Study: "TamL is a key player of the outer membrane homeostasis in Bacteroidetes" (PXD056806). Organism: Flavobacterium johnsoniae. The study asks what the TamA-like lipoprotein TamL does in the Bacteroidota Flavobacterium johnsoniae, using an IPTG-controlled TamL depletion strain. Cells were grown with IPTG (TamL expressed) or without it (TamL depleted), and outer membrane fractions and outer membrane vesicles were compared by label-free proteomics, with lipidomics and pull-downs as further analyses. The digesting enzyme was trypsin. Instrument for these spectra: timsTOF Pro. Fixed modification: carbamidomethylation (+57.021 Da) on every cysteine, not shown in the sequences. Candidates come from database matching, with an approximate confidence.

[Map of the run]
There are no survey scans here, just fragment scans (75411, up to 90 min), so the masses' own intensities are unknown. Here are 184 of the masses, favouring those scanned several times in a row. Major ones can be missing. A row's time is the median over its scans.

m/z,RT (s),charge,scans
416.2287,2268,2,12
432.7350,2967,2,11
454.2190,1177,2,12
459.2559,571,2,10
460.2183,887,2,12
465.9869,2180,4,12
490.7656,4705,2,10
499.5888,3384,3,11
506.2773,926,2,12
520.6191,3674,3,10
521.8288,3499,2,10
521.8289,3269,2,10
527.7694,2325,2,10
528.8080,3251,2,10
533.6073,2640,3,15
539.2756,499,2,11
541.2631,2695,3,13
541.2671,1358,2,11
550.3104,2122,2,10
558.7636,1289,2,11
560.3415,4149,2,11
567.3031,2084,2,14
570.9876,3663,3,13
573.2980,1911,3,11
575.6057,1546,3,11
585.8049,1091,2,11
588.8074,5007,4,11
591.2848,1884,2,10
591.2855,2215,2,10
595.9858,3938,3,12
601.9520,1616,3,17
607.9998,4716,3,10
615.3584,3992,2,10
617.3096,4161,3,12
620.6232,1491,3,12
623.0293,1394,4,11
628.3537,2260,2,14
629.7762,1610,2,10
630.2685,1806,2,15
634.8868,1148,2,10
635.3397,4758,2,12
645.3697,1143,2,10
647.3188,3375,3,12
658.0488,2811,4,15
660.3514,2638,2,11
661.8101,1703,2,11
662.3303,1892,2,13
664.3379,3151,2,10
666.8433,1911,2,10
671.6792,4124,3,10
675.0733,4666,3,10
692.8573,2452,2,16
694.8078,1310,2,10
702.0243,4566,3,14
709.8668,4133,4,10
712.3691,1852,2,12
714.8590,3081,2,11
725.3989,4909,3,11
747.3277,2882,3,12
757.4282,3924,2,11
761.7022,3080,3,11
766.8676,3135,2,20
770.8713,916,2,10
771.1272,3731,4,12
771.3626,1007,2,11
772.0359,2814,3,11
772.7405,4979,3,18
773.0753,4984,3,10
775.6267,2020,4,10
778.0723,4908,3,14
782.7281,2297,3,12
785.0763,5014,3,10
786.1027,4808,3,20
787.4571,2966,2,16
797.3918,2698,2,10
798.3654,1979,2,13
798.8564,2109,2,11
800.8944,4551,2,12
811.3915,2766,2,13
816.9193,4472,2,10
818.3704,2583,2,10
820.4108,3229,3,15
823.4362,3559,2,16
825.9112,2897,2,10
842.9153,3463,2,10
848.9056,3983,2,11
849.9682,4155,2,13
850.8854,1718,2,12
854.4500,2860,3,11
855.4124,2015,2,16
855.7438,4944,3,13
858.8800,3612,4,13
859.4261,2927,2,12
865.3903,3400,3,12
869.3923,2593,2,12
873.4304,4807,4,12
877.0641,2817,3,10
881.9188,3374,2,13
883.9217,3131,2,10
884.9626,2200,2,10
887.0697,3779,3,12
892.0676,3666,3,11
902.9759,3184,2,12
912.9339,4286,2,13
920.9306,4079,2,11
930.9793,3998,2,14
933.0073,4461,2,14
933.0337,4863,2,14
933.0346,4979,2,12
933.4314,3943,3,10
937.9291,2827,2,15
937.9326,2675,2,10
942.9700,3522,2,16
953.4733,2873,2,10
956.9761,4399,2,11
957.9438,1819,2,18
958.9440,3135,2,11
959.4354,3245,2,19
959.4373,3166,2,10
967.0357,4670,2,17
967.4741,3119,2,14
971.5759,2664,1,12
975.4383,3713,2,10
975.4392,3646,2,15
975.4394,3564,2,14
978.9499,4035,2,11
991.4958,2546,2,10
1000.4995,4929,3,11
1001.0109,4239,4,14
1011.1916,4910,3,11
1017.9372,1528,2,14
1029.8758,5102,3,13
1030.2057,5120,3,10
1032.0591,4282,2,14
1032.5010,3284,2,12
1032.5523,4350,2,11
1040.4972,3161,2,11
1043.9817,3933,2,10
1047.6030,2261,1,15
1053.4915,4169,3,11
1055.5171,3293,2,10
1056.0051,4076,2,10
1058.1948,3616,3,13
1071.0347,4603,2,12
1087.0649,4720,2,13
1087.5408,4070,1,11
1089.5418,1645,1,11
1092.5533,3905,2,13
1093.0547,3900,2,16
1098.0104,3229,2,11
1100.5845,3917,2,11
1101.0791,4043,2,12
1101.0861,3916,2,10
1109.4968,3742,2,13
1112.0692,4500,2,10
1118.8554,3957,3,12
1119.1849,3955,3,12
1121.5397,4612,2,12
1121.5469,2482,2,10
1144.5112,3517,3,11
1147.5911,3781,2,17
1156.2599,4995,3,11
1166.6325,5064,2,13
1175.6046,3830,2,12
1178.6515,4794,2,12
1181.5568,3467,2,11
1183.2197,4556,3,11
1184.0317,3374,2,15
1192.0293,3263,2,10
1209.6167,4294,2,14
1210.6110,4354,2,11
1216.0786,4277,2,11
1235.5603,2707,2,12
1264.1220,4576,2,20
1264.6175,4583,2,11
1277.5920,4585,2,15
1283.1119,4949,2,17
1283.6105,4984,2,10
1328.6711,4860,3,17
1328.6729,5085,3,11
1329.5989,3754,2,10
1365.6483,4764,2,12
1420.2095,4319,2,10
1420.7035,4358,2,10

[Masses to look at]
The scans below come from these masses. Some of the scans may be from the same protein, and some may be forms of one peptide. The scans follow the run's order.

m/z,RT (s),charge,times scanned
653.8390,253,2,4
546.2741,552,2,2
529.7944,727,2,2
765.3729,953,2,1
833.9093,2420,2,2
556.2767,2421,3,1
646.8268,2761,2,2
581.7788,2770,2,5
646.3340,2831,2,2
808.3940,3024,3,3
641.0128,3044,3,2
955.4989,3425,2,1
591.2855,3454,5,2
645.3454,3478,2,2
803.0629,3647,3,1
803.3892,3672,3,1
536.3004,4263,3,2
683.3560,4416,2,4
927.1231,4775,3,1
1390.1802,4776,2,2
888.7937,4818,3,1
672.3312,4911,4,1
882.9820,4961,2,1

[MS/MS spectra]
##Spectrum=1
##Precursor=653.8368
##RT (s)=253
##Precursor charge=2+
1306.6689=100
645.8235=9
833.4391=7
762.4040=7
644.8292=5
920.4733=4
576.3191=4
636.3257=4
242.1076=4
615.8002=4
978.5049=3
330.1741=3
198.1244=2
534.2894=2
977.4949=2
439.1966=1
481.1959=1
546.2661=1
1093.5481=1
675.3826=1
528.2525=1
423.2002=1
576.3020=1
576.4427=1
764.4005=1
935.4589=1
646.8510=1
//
Assigned peaks: 833.4391 y8 | 762.4040 y7 | 644.8292 prec-H2O²⁺ | 920.4733 y9 | 330.1741 b3 | 198.1244 b2-H2O | 977.4949 y10 | 546.2661 y11²⁺ | 675.3826 y6 | 576.3020 y5
Peptide call: SKNGSASVSSVQR (near certain)
Protein: Starch-binding associating with outer membrane (SAMN05444388_11738, A0A1M5VFK1)

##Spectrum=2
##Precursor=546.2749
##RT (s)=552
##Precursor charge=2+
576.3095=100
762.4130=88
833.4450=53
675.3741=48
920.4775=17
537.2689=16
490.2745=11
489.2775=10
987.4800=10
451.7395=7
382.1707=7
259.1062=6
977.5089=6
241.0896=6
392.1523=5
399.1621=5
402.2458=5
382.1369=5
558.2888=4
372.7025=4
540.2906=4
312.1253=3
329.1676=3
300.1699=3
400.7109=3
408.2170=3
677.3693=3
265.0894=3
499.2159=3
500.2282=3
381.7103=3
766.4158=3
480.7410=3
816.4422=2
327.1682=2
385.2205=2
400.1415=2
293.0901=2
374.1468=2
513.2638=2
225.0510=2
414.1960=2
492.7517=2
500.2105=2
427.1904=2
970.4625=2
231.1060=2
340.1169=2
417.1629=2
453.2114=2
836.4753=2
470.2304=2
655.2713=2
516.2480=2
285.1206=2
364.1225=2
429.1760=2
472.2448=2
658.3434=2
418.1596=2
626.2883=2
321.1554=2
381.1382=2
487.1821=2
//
Relative to scan 1, this peptide measures about 215.12 Da lighter. The peaks in common include that scan's y5, y6, y7, y8, y9 and y10.
Assigned peaks: 576.3095 y5 | 762.4130 y7 | 833.4450 y8 | 675.3741 y6 | 920.4775 y9 | 537.2689 prec-H2O²⁺ | 489.2775 y4 | 451.7395 y9-H2O²⁺ | 259.1062 b3 | 977.5089 y10 | 241.0896 b3-H2O | 399.1621 b5-H2O | 402.2458 y3 | 558.2888 y5-H2O | 372.7025 y7-H2O²⁺ | 312.1253 b4-H2O | 408.2170 y8-H2O²⁺ | 499.2159 b6-NH3 | 381.7103 y7²⁺ | 480.7410 y10-NH3²⁺ | 385.2205 y3-NH3 | 400.1415 b5-NH3 | 231.1060 a3 | 516.2480 b6 | 472.2448 y4-NH3 | 658.3434 y6-NH3
Peptide call: NGSASVSSVQR (near certain)
Protein: Starch-binding associating with outer membrane (SAMN05444388_11738, A0A1M5VFK1)

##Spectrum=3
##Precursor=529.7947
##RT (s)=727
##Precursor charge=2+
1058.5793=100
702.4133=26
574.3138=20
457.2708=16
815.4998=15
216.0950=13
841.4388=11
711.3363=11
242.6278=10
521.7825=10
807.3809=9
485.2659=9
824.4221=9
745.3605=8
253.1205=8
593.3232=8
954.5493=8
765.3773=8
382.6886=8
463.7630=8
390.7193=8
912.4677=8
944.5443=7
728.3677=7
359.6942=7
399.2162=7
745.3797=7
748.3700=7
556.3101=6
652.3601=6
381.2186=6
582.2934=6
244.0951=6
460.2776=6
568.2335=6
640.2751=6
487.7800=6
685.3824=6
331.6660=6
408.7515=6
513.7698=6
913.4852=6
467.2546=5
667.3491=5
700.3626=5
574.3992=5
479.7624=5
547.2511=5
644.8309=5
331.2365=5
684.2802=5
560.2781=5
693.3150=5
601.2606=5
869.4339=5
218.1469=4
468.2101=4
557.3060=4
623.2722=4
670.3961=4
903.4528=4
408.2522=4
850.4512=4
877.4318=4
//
Assigned peaks: 1058.5793 prec | 702.4133 y6 | 574.3138 y5 | 815.4998 y7 | 216.0950 a2 | 841.4388 b7 | 711.3363 b6-NH3 | 485.2659 b4 | 824.4221 b7-NH3 | 463.7630 y8-H2O²⁺ | 912.4677 b8 | 944.5443 y8 | 728.3677 b6 | 556.3101 y5-H2O | 582.2934 b5-NH3 | 244.0951 b2 | 460.2776 y4 | 685.3824 y6-NH3 | 467.2546 b4-H2O | 700.3626 a6 | 331.2365 y3 | 218.1469 y2 | 408.2522 y7²⁺
Peptide call: NELKNEIAK (near certain)
Protein: MoxR-like ATPase (SAMN05444388_11336, A0A1M5U7V8)

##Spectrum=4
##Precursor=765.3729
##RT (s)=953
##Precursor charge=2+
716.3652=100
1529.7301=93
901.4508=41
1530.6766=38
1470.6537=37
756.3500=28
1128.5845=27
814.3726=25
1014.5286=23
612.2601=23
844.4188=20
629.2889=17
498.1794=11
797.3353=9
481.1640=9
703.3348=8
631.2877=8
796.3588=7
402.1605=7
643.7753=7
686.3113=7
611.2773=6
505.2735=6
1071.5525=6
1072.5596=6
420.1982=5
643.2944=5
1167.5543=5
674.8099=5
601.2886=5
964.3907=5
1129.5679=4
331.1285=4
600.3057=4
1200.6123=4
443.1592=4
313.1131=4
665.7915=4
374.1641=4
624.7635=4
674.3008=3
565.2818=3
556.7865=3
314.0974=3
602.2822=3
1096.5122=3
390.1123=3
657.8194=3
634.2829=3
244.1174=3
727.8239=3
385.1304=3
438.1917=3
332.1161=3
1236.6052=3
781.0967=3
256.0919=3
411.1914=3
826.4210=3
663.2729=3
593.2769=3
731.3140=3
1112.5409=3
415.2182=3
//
Assigned peaks: 716.3652 y7 | 1529.7301 prec | 901.4508 y9 | 756.3500 prec-H2O²⁺ | 1128.5845 y12 | 814.3726 b9 | 1014.5286 y10 | 612.2601 b7-NH3 | 844.4188 y8 | 629.2889 b7 | 797.3353 b9-NH3 | 796.3588 b9-H2O | 402.1605 b4 | 686.3113 b8 | 611.2773 b7-H2O | 505.2735 y5 | 1071.5525 y11 | 1072.5596 y11+i | 1167.5543 b13 | 331.1285 b3 | 600.3057 y13²⁺ | 313.1131 b3-H2O | 314.0974 b3-NH3 | 602.2822 y6-NH3 | 1096.5122 b12 | 385.1304 b4-NH3 | 826.4210 y8-H2O
Peptide call: TDNAGGLGQPNAASTR (near certain)
Protein: Starch-binding associating with outer membrane (SAMN05444388_11738, A0A1M5VFK1)

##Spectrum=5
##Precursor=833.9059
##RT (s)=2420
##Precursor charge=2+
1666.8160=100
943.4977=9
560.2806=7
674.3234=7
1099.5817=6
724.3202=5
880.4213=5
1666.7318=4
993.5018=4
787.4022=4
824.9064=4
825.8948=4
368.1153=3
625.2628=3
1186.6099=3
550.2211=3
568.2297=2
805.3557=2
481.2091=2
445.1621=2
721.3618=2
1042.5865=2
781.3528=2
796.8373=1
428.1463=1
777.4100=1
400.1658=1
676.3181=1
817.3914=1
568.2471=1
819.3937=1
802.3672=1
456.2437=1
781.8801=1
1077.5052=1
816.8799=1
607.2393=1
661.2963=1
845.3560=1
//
Assigned peaks: 1666.8160 prec | 943.4977 y9 | 560.2806 y5 | 674.3234 y6 | 1099.5817 y11 | 724.3202 b7 | 880.4213 b9 | 993.5018 b10 | 787.4022 y7 | 824.9064 prec-H2O²⁺ | 368.1153 b3 | 625.2628 b6 | 1186.6099 y12 | 550.2211 b5-H2O | 568.2297 b5 | 481.2091 b4 | 781.3528 b8 | 607.2393 b6-H2O
Peptide call: DHDLSGVGVINPNSSR (near certain)
Protein: Starch-binding associating with outer membrane (SAMN05444388_11738, A0A1M5VFK1)

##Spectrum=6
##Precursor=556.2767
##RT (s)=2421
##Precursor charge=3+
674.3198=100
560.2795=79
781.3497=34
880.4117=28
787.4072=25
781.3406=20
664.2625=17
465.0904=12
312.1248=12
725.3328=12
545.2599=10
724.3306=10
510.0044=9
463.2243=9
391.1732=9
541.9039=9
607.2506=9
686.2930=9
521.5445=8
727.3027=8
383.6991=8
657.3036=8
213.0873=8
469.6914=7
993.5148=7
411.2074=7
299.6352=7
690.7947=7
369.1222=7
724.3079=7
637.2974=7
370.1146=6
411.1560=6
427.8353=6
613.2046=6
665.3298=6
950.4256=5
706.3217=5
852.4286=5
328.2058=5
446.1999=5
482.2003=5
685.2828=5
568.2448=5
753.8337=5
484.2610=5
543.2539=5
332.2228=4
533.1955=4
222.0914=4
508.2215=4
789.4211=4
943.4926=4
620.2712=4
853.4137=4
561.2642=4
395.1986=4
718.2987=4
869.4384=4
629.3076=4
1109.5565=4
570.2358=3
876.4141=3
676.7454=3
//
The same neutral mass as scan 5, in a different charge state and at about the same time. Recurring here: that scan's b7, b8, b9, b10, y5, y6, y7 and y9.
Assigned peaks: 674.3198 y6 | 560.2795 y5 | 781.3497 b8 | 880.4117 b9 | 787.4072 y7 | 545.2599 b11-H2O²⁺ | 724.3306 b7 | 463.2243 y4 | 391.1732 b8²⁺ | 607.2506 b6-H2O | 657.3036 y6-NH3 | 993.5148 b10 | 706.3217 b7-H2O | 446.1999 y4-NH3 | 568.2448 b5 | 543.2539 y5-NH3 | 943.4926 y9 | 869.4384 y8-NH3
Peptide call: DHDLSGVGVINPNSSR (very likely)
Protein: Starch-binding associating with outer membrane (SAMN05444388_11738, A0A1M5VFK1)

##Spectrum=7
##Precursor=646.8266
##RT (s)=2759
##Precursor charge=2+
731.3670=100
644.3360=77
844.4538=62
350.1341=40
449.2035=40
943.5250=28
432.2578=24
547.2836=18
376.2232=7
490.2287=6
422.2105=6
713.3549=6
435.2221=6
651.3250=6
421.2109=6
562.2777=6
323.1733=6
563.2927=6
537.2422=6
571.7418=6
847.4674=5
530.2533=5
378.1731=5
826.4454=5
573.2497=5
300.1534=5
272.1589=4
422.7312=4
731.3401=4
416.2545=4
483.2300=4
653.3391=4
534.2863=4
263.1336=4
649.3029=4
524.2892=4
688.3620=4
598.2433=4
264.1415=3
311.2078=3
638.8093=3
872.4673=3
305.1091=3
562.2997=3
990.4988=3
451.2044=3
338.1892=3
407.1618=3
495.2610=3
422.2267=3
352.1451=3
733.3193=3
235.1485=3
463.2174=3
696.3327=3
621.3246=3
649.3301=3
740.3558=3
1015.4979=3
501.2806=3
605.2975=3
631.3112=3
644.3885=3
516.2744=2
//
Assigned peaks: 731.3670 y7 | 644.3360 y6 | 844.4538 y8 | 350.1341 b3 | 449.2035 b4 | 943.5250 y9 | 432.2578 y4 | 547.2836 y5 | 376.2232 int. YVI | 713.3549 y7-H2O | 421.2109 a4 | 530.2533 y5-NH3 | 826.4454 y8-H2O | 422.7312 y8²⁺ | 621.3246 a6 | 649.3301 b6 | 631.3112 b6-H2O
Peptide call: ADYVISPN(+0.98)GISR (very likely)
Protein: Starch-binding associating with outer membrane (SAMN05444388_11738, A0A1M5VFK1)

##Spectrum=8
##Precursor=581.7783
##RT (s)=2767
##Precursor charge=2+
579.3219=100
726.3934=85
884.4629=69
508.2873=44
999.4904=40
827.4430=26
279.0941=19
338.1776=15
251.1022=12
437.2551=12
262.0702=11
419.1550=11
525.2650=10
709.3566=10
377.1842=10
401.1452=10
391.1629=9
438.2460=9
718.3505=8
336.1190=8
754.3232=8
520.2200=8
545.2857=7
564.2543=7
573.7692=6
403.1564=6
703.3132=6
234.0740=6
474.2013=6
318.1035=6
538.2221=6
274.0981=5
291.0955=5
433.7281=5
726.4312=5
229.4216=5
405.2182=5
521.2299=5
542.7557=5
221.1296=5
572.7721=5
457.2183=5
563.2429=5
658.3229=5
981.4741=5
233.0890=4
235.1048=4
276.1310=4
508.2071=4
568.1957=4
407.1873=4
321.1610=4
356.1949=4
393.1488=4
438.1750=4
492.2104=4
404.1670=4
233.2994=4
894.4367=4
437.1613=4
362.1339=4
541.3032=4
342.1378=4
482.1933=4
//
Assigned peaks: 579.3219 y5 | 726.3934 y6 | 884.4629 y8 | 508.2873 y4 | 999.4904 y9 | 827.4430 y7 | 279.0941 b2 | 338.1776 y2 | 251.1022 a2 | 437.2551 y3 | 419.1550 b4-H2O | 709.3566 y6-NH3 | 377.1842 int. GTFA | 336.1190 b3 | 318.1035 b3-H2O | 433.7281 y8-H2O²⁺ | 405.2182 y7-H2O²⁺ | 572.7721 prec-H2O²⁺ | 981.4741 y9-H2O | 321.1610 y2-NH3 | 437.1613 b4
Peptide call: YDGTFAAVYR (near certain)
Protein: Starch-binding associating with outer membrane (SAMN05444388_11738, A0A1M5VFK1)

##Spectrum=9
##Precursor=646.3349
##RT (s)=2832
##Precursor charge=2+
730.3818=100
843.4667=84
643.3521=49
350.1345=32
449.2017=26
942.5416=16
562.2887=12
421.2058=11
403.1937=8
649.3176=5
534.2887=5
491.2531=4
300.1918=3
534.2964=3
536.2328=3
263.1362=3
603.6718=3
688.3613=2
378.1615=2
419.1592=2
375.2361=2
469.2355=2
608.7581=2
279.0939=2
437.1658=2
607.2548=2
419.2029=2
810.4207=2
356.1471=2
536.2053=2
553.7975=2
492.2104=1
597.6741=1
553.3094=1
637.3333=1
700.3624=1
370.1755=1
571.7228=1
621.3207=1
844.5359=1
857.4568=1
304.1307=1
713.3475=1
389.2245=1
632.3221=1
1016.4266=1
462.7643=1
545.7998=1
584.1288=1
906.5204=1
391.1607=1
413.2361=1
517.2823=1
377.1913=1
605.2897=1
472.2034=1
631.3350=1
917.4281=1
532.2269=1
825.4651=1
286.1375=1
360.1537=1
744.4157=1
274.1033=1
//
Relative to scan 7, the neutral mass is about 0.98 Da lighter. Recurring here: that scan's b3, b4 and b6. Moved by the same mass: that scan's y6 to 643.3521, y7 to 730.3818, y8 to 843.4667, y9 to 942.5416.
Assigned peaks: 730.3818 y7 | 843.4667 y8 | 643.3521 y6 | 350.1345 b3 | 449.2017 b4 | 942.5416 y9 | 562.2887 b5 | 421.2058 a4 | 649.3176 b6 | 534.2887 a5 | 491.2531 int. DYVI | 300.1918 int. VIS | 375.2361 y3 | 553.3094 y10²⁺ | 637.3333 prec-H2O²⁺ | 621.3207 a6 | 713.3475 y7-NH3 | 462.7643 y9-H2O²⁺ | 413.2361 y8-H2O²⁺ | 917.4281 b9 | 825.4651 y8-H2O
Peptide call: ADYVISPNGISR (near certain)
Protein: Starch-binding associating with outer membrane (SAMN05444388_11738, A0A1M5VFK1)

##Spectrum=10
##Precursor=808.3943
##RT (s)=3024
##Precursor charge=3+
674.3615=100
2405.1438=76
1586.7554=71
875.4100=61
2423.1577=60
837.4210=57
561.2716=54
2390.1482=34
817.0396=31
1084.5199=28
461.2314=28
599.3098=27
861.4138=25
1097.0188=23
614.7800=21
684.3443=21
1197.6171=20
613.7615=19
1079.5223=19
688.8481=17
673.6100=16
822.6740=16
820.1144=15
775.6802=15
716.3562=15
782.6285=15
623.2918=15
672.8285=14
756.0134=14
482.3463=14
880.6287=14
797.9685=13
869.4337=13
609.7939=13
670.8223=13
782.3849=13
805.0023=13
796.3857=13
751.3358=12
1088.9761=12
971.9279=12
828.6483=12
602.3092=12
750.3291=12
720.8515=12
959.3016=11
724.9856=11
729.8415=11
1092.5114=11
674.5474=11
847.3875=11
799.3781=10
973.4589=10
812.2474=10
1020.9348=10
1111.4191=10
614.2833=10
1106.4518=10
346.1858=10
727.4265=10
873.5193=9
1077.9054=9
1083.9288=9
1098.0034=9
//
Assigned peaks: 674.3615 y6 | 1586.7554 b13 | 875.4100 b14²⁺ | 2423.1577 prec | 837.4210 y7 | 561.2716 y5 | 1084.5199 b9 | 599.3098 b10²⁺ | 1097.0188 y18-H2O²⁺ | 1197.6171 b10 | 1079.5223 y9 | 672.8285 b11²⁺ | 482.3463 b4 | 720.8515 b12-H2O²⁺ | 729.8415 b12²⁺ | 973.4589 b16-H2O²⁺ | 346.1858 y3
Peptide call: IVLRDENDELM(+15.99)NQYLTNNGR (very likely)
Protein: Thioredoxin family protein (Fjoh_0571, A5FMG8)

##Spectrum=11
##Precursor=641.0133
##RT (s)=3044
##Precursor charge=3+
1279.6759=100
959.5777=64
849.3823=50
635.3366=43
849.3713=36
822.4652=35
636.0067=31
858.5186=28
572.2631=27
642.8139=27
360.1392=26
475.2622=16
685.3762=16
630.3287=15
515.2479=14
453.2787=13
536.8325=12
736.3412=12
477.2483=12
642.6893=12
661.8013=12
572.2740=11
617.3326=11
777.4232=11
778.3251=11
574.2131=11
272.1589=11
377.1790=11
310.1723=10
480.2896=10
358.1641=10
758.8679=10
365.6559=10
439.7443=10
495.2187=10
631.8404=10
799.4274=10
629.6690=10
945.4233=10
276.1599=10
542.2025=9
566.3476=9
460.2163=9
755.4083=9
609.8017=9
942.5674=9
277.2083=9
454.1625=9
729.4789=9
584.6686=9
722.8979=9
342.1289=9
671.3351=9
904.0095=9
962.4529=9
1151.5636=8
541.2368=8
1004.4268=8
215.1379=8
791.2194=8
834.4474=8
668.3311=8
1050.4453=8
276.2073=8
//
Assigned peaks: 959.5777 y8 | 635.3366 prec-NH3³⁺ | 849.3713 b8 | 822.4652 y15²⁺ | 858.5186 y7 | 360.1392 int. TEE | 536.8325 y9²⁺ | 477.2483 b4 | 272.1589 int. GIT | 480.2896 y8²⁺ | 758.8679 b14-NH3²⁺ | 945.4233 b9-NH3 | 460.2163 b4-NH3 | 942.5674 y8-NH3 | 729.4789 y6 | 722.8979 y13²⁺ | 342.1289 int. TEE-H2O | 904.0095 y16²⁺ | 962.4529 b9
Peptide call: NYKADAEGITEEVIIKK (very likely)
Protein: MoxR-like ATPase (SAMN05444388_11336, A0A1M5U7V8)

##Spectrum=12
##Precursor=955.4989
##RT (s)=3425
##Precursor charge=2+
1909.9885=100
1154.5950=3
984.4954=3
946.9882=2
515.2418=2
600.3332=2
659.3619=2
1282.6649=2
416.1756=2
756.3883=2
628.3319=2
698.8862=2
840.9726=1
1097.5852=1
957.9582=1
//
Assigned peaks: 1909.9885 prec | 1154.5950 y10 | 984.4954 y8 | 946.9882 prec-NH3²⁺ | 515.2418 b5 | 600.3332 a6 | 659.3619 y5 | 1282.6649 y11 | 416.1756 b4 | 756.3883 b7 | 628.3319 b6 | 1097.5852 y9
Peptide call: TEQGVIQGLTSHYAHLR (very likely)
Protein: Starch-binding associating with outer membrane (SAMN05444388_11738, A0A1M5VFK1)

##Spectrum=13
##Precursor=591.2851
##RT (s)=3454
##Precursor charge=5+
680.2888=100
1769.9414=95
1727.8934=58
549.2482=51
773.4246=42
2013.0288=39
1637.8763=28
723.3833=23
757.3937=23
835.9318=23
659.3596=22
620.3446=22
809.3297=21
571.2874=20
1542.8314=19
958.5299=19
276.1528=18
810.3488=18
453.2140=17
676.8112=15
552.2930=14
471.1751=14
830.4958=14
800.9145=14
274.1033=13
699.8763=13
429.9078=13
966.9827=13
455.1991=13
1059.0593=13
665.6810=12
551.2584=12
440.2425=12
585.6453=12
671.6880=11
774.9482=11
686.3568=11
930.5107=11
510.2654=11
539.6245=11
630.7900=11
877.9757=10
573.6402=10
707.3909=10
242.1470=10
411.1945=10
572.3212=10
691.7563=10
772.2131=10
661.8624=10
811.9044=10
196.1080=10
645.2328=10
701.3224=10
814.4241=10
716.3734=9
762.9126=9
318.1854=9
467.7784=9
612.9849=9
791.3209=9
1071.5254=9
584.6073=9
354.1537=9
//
Assigned peaks: 680.2888 y6 | 1727.8934 b15 | 549.2482 y5 | 2013.0288 b18 | 659.3596 b11²⁺ | 809.3297 y7 | 1542.8314 b13 | 276.1528 y2 | 274.1033 int. SAD | 671.6880 b18³⁺ | 411.1945 int. PQGQ | 762.9126 b13-H2O²⁺ | 791.3209 y7-H2O
Peptide call: TIDAHHYLRPIPQGQLDGMEMSADEK (very likely)
Protein: Starch-binding associating with outer membrane (SAMN05444388_11738, A0A1M5VFK1)

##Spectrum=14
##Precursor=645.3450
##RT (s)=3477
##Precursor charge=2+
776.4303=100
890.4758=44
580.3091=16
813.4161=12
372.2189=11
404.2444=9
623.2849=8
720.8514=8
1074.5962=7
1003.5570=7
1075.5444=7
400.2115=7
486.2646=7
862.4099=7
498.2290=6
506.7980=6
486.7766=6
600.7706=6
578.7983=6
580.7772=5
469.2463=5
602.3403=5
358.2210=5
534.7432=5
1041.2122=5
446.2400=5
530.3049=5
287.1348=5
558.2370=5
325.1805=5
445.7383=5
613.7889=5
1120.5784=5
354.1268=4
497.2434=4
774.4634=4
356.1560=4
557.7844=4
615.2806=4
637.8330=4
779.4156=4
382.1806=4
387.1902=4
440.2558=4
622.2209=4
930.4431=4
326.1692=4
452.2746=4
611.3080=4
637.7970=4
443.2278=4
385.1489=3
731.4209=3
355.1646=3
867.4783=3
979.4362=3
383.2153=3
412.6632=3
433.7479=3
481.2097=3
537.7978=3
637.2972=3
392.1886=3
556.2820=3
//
Assigned peaks: 776.4303 y6 | 890.4758 y7 | 580.3091 y4 | 1074.5962 y9 | 1003.5570 y8 | 400.2115 b5 | 446.2400 y7²⁺+i | 287.1348 b4 | 445.7383 y7²⁺ | 497.2434 b6-NH3 | 326.1692 int. PVE | 611.3080 b7 | 537.7978 y9²⁺
Peptide call: SGAALNPVELYR (near certain)
Protein: L-rhamnose isomerase / sugar isomerase (SAMN05444388_11284, A0A1M5TXK0)

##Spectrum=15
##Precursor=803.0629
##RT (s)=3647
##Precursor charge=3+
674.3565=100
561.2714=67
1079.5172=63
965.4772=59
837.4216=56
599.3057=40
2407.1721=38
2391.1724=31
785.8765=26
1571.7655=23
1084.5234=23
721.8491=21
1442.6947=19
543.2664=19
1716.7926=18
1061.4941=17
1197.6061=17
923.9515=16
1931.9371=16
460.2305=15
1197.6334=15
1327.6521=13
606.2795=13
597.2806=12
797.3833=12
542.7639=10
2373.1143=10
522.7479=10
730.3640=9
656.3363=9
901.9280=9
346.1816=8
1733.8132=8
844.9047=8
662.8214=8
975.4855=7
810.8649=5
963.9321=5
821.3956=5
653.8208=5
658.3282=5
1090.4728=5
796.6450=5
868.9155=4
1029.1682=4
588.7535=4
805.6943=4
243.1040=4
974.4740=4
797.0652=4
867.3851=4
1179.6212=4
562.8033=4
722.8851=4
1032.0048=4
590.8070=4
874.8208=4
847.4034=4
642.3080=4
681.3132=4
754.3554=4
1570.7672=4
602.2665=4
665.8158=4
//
Relative to scan 10, this peptide measures about 15.99 Da lighter. Recurring here: that scan's b9, b10, b10²⁺, y3, y5, y6, y7 and y9. Moved by the same mass, divided by the ion's charge: scan 10's b12²⁺ to 721.8491.
Assigned peaks: 674.3565 y6 | 561.2714 y5 | 1079.5172 y9 | 965.4772 y8 | 837.4216 y7 | 599.3057 b10²⁺ | 2407.1721 prec | 785.8765 b13²⁺ | 1084.5234 b9 | 721.8491 b12²⁺ | 1442.6947 b12 | 543.2664 y5-H2O | 1716.7926 b14-NH3 | 1197.6061 b10 | 923.9515 b15²⁺ | 460.2305 y4 | 797.3833 prec-NH3³⁺ | 542.7639 b9²⁺ | 346.1816 y3 | 1733.8132 b14 | 974.4740 b16²⁺
Peptide call: IVLRDENDELMNQYLTNNGR (very likely)
Protein: Thioredoxin family protein (Fjoh_0571, A5FMG8)

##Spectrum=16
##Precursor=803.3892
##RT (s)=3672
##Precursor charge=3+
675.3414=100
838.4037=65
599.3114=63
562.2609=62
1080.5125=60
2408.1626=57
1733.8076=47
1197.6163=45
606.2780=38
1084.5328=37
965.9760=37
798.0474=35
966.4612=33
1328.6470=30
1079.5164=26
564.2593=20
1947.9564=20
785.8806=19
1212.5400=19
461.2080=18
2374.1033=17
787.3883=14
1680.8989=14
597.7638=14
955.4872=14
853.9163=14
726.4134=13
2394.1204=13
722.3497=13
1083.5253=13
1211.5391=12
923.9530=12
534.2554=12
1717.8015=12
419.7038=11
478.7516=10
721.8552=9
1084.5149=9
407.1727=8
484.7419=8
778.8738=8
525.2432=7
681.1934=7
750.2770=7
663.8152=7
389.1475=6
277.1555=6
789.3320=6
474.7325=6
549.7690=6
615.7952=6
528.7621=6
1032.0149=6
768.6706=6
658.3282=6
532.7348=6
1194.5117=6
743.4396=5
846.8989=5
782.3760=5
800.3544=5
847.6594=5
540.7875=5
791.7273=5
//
Relative to scan 15, this peptide measures about 0.98 Da heavier. Recurring here: scan 15's b9, b10, b10²⁺, b12²⁺, b13²⁺, b14 and b15²⁺. Moved by the same mass: that scan's y4 to 461.2080, y5 to 562.2609, y6 to 675.3414, y7 to 838.4037, y8 to 966.4612.
Assigned peaks: 675.3414 y6 | 838.4037 y7 | 599.3114 b10²⁺ | 562.2609 y5 | 1080.5125 y9 | 2408.1626 prec | 1733.8076 b14 | 1197.6163 b10 | 606.2780 y10²⁺ | 1084.5328 b9 | 965.9760 b16-NH3²⁺ | 966.4612 y8 | 1328.6470 b11 | 1947.9564 b16 | 785.8806 b13²⁺ | 1212.5400 y10+i | 461.2080 y4 | 597.7638 y10-NH3²⁺ | 955.4872 b8 | 726.4134 b6 | 1211.5391 y10 | 923.9530 b15²⁺ | 534.2554 b9-NH3²⁺ | 419.7038 y7²⁺ | 721.8552 b12²⁺ | 277.1555 int. YL | 474.7325 y8-H2O²⁺ | 658.3282 y6-NH3 | 1194.5117 y10-NH3
Peptide call: IVLRDENDELMNQYLTNN(+0.98)GR (likely) or IVLRDENDELMNQYLTN(+0.98)NGR (long shot)
Protein: Thioredoxin family protein (Fjoh_0571, A5FMG8)

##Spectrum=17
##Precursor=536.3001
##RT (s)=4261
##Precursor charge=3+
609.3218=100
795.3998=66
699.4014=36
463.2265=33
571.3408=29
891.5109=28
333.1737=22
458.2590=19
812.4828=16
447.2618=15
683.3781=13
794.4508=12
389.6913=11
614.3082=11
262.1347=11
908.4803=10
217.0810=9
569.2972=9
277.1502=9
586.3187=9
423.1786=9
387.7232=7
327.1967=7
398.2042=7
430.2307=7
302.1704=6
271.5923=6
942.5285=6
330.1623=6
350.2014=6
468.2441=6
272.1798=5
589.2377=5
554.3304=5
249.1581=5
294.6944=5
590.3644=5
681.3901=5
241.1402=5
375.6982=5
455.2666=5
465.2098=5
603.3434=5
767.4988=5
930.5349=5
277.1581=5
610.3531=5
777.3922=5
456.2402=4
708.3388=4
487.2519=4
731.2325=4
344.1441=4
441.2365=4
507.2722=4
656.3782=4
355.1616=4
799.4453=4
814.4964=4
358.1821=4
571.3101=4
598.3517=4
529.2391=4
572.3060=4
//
Assigned peaks: 609.3218 y5 | 795.3998 y6 | 699.4014 b6 | 571.3408 b5 | 333.1737 y3 | 458.2590 b4 | 812.4828 b7 | 389.6913 y6-NH3²⁺ | 262.1347 y2 | 908.4803 y7 | 217.0810 int. TD | 398.2042 y6²⁺ | 330.1623 int. TDL | 350.2014 b6²⁺ | 681.3901 b6-H2O | 777.3922 y6-H2O | 441.2365 b4-NH3 | 572.3060 b9-H2O²⁺
Peptide call: IKTDLQLWYLADK (near certain)
Protein: Thioredoxin family protein (Fjoh_0571, A5FMG8)

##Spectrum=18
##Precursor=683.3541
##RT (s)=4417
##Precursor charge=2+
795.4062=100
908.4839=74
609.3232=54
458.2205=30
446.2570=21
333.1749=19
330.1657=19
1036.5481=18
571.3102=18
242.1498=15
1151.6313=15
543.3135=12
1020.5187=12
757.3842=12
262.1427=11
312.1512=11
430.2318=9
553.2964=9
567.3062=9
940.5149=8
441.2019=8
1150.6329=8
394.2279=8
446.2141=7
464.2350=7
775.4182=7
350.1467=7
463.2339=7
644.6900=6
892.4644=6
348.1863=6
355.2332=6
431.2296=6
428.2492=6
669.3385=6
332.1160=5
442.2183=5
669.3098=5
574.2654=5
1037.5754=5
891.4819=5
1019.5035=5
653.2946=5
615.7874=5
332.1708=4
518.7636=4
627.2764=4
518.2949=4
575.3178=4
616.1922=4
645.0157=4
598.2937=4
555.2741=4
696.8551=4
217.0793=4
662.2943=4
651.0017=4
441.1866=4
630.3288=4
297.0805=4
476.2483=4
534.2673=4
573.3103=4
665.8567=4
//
Relative to scan 17, the neutral mass is about 241.18 Da lighter. Shared peaks include scan 17's y2, y3, y5, y6 and y7. Moved by the same mass: that scan's b4 to 217.0793 (b2 here), b6 to 458.2205 (b4 here), b7 to 571.3102 (b5 here).
Assigned peaks: 795.4062 y6 | 908.4839 y7 | 609.3232 y5 | 458.2205 b4 | 446.2570 y4 | 333.1749 y3 | 330.1657 b3 | 1036.5481 y8 | 571.3102 b5 | 242.1498 int. LQ | 543.3135 a5 | 757.3842 b6 | 262.1427 y2 | 312.1512 b3-H2O | 430.2318 a4 | 553.2964 b5-H2O | 441.2019 b4-NH3 | 350.1467 int. WY | 463.2339 int. LWY | 355.2332 int. LQL | 428.2492 y4-H2O | 1019.5035 y8-NH3 | 575.3178 y9²⁺ | 217.0793 b2 | 534.2673 int. WYLA
Peptide call: TDLQLWYLADK (near certain)
Protein: Thioredoxin family protein (Fjoh_0571, A5FMG8)

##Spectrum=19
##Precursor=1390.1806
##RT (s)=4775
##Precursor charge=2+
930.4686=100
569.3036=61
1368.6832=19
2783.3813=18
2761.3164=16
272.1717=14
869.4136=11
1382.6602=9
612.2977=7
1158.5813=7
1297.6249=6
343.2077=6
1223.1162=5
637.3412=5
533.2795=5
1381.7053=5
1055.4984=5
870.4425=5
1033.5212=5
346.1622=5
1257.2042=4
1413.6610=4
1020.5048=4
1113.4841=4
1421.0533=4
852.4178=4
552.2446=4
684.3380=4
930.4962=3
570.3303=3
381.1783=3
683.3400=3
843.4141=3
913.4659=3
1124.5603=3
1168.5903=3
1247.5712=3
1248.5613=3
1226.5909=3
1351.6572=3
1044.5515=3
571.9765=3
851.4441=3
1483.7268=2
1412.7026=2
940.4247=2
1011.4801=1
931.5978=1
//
Assigned peaks: 930.4686 y8 | 569.3036 y5 | 1368.6832 y12 | 272.1717 y2 | 869.4136 b7 | 612.2977 b5 | 1297.6249 b10 | 343.2077 y3 | 1055.4984 b8 | 683.3400 b6 | 1168.5903 b9 | 1351.6572 y12-NH3
Peptide call: AYLTYAWWLENPNNIPTYPEAPR (near certain)
Protein: Starch-binding associating with outer membrane (SAMN05444388_11738, A0A1M5VFK1)

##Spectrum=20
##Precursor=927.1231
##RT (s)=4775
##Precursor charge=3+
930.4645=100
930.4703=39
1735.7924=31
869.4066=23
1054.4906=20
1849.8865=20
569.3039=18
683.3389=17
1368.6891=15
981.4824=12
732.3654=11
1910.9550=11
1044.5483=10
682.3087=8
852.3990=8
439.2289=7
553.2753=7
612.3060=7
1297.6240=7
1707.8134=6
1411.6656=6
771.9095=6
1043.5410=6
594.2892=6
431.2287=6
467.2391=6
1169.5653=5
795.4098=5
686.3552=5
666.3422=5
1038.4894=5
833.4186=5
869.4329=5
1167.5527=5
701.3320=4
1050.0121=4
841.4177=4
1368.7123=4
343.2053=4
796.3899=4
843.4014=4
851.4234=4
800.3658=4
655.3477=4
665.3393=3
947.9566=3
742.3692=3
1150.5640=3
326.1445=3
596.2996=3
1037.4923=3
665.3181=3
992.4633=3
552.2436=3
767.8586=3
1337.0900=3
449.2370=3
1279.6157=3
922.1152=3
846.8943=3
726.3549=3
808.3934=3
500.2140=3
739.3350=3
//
Same neutral mass as scan 19, in a different charge state and at about the same time. The peaks in common include that scan's b5, b6, b7, b10, y3, y5, y8 and y12.
Assigned peaks: 930.4703 y8 | 869.4066 b7 | 1849.8865 b15 | 569.3039 y5 | 683.3389 b6 | 1368.6891 y12 | 732.3654 y6 | 1910.9550 y16 | 439.2289 int. PNNI | 612.3060 b5 | 1297.6240 b10 | 1707.8134 y15-NH3 | 1411.6656 b11 | 1043.5410 y9 | 594.2892 b5-H2O | 431.2287 b4-H2O | 833.4186 y7 | 841.4177 a7 | 343.2053 y3 | 851.4234 b7-H2O | 655.3477 a6 | 665.3393 b6-H2O | 1150.5640 b9-H2O | 326.1445 int. NPN | 1037.4923 b8-H2O | 449.2370 b4 | 1279.6157 b10-H2O
Peptide call: AYLTYAWWLENPNNIPTYPEAPR (near certain)
Protein: Starch-binding associating with outer membrane (SAMN05444388_11738, A0A1M5VFK1)

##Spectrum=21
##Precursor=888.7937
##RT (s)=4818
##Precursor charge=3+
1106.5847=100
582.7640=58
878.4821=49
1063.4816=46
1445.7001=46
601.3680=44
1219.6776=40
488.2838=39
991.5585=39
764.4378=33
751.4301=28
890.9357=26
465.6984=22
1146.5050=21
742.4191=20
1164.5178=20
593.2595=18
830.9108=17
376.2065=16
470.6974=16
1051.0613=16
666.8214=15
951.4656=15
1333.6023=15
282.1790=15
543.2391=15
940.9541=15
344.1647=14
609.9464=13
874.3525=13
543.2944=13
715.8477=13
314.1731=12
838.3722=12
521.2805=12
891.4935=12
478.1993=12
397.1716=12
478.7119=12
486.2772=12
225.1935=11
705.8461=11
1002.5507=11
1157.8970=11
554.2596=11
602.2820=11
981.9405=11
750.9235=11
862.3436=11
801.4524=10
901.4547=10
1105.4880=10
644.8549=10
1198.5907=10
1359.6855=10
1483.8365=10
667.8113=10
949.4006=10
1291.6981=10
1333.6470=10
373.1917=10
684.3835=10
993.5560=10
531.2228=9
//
Assigned peaks: 1106.5847 y9 | 878.4821 y7 | 1063.4816 b11 | 1445.7001 b15 | 601.3680 y5 | 1219.6776 y10 | 488.2838 y4 | 991.5585 y8 | 764.4378 y6 | 1146.5050 b12-H2O | 742.4191 y13-NH3²⁺ | 1164.5178 b12 | 874.3525 b9-NH3 | 314.1731 int. LAE | 397.1716 b4-NH3 | 554.2596 b6-H2O | 750.9235 y13²⁺ | 801.4524 y14²⁺ | 1483.8365 y13-NH3
Peptide call: IADNSAAM(+15.99)TTATPAIIDINYILAER (very likely)
Protein: Starch-binding associating with outer membrane (SAMN05444388_11738, A0A1M5VFK1)

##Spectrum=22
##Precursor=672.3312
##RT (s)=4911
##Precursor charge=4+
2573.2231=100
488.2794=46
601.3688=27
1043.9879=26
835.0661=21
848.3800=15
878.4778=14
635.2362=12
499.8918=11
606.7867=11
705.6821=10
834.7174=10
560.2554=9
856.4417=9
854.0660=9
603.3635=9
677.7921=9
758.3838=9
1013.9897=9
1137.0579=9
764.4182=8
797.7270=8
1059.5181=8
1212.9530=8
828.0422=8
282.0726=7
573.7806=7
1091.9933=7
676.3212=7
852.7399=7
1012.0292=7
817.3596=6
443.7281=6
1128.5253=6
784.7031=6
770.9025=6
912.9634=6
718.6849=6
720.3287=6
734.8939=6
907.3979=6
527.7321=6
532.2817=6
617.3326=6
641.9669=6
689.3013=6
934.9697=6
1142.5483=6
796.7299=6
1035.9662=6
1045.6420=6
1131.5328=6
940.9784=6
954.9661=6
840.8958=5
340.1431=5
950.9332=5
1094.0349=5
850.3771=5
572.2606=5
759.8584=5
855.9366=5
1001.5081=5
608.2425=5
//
Assigned peaks: 2573.2231 y24 | 488.2794 y4 | 601.3688 y5 | 878.4778 y7 | 856.4417 y15²⁺+i | 1013.9897 y18-NH3²⁺ | 1137.0579 y21²⁺ | 764.4182 y6 | 572.2606 b6 | 855.9366 y15²⁺
Peptide call: IADNSAAMTTATPAIIDINYILAER + a calcium ion in place of two protons (+37.947 Da) (site open) (toss-up)
Protein: Starch-binding associating with outer membrane (SAMN05444388_11738, A0A1M5VFK1), if the peptide is right

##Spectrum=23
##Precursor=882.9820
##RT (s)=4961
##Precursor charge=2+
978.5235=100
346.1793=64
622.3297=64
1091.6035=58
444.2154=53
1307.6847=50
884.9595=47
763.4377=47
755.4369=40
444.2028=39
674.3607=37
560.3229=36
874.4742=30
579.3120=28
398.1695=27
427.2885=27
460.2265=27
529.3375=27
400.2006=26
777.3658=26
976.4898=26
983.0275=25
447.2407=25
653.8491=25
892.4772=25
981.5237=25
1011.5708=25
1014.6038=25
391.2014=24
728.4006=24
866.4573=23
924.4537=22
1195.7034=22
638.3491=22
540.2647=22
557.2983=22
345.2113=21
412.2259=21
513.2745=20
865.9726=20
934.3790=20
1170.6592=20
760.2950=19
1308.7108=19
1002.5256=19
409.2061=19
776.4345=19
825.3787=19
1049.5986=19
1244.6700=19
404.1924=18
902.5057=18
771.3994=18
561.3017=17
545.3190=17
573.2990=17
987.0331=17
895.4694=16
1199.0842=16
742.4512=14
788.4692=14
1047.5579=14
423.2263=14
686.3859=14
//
Assigned peaks: 978.5235 y9 | 346.1793 b3 | 1091.6035 y10 | 763.4377 y7 | 674.3607 b6 | 874.4742 b8 | 579.3120 y5 | 653.8491 y12²⁺ | 391.2014 y3-H2O | 1002.5256 b9 | 409.2061 y3 | 561.3017 y5-H2O | 573.2990 b5
Peptide call: TLMINTLSQALGLDFK (near certain)
Protein: MoxR-like ATPase (SAMN05444388_11336, A0A1M5U7V8)

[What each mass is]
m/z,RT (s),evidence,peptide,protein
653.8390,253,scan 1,SKNGSASVSSVQR,Starch-binding associating with outer membrane (A0A1M5VFK1)
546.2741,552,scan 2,NGSASVSSVQR,Starch-binding associating with outer membrane (A0A1M5VFK1)
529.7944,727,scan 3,NELKNEIAK,MoxR-like ATPase (A0A1M5U7V8)
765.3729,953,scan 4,TDNAGGLGQPNAASTR,Starch-binding associating with outer membrane (A0A1M5VFK1)
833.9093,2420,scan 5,DHDLSGVGVINPNSSR,Starch-binding associating with outer membrane (A0A1M5VFK1)
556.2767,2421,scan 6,DHDLSGVGVINPNSSR,Starch-binding associating with outer membrane (A0A1M5VFK1)
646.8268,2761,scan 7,ADYVISPN(+0.98)GISR,Starch-binding associating with outer membrane (A0A1M5VFK1)
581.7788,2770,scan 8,YDGTFAAVYR,Starch-binding associating with outer membrane (A0A1M5VFK1)
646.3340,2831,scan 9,ADYVISPNGISR,Starch-binding associating with outer membrane (A0A1M5VFK1)
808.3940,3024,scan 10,IVLRDENDELM(+15.99)NQYLTNNGR,Thioredoxin family protein (A5FMG8)
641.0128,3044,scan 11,NYKADAEGITEEVIIKK,MoxR-like ATPase (A0A1M5U7V8)
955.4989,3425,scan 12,TEQGVIQGLTSHYAHLR,Starch-binding associating with outer membrane (A0A1M5VFK1)
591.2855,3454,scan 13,TIDAHHYLRPIPQGQLDGMEMSADEK,Starch-binding associating with outer membrane (A0A1M5VFK1)
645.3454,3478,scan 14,SGAALNPVELYR,L-rhamnose isomerase / sugar isomerase (A0A1M5TXK0)
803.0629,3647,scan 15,IVLRDENDELMNQYLTNNGR,Thioredoxin family protein (A5FMG8)
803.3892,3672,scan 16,IVLRDENDELMNQYLTNN(+0.98)GR (site uncertain),Thioredoxin family protein (A5FMG8)
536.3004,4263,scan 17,IKTDLQLWYLADK,Thioredoxin family protein (A5FMG8)
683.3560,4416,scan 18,TDLQLWYLADK,Thioredoxin family protein (A5FMG8)
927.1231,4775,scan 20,AYLTYAWWLENPNNIPTYPEAPR,Starch-binding associating with outer membrane (A0A1M5VFK1)
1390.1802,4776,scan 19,AYLTYAWWLENPNNIPTYPEAPR,Starch-binding associating with outer membrane (A0A1M5VFK1)
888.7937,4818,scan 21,IADNSAAM(+15.99)TTATPAIIDINYILAER,Starch-binding associating with outer membrane (A0A1M5VFK1)
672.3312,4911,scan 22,IADNSAAMTTATPAIIDINYILAER + a calcium ion in place of two protons (+37.947 Da) (site open) (only a guess),"Starch-binding associating with outer membrane (A0A1M5VFK1), if the peptide is right"
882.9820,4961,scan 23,TLMINTLSQALGLDFK,MoxR-like ATPase (A0A1M5U7V8)

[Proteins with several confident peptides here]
- Scans 1, 2, 4, 5, 6, 7, 8, 9, 12, 13, 19, 20 and 21: 10 peptides of Starch-binding associating with outer membrane (SAMN05444388_11738, A0A1M5VFK1). These scans cover residues 41-57, 88-103, 221-243, 335-347, 380-389, 451-462, 476-491, 544-568 and 613-638 of its 646 residues. Scan 22 may belong here too.
- Scans 3, 11 and 23: 3 peptides of MoxR-like ATPase (SAMN05444388_11336, A0A1M5U7V8). These scans cover residues 15-23, 56-71 and 299-315 of its 317 residues.
- Scans 10, 15, 16, 17 and 18: 3 peptides of Thioredoxin family protein (Fjoh_0571, A5FMG8). These scans cover residues 110-129 and 173-185 of its 205 residues.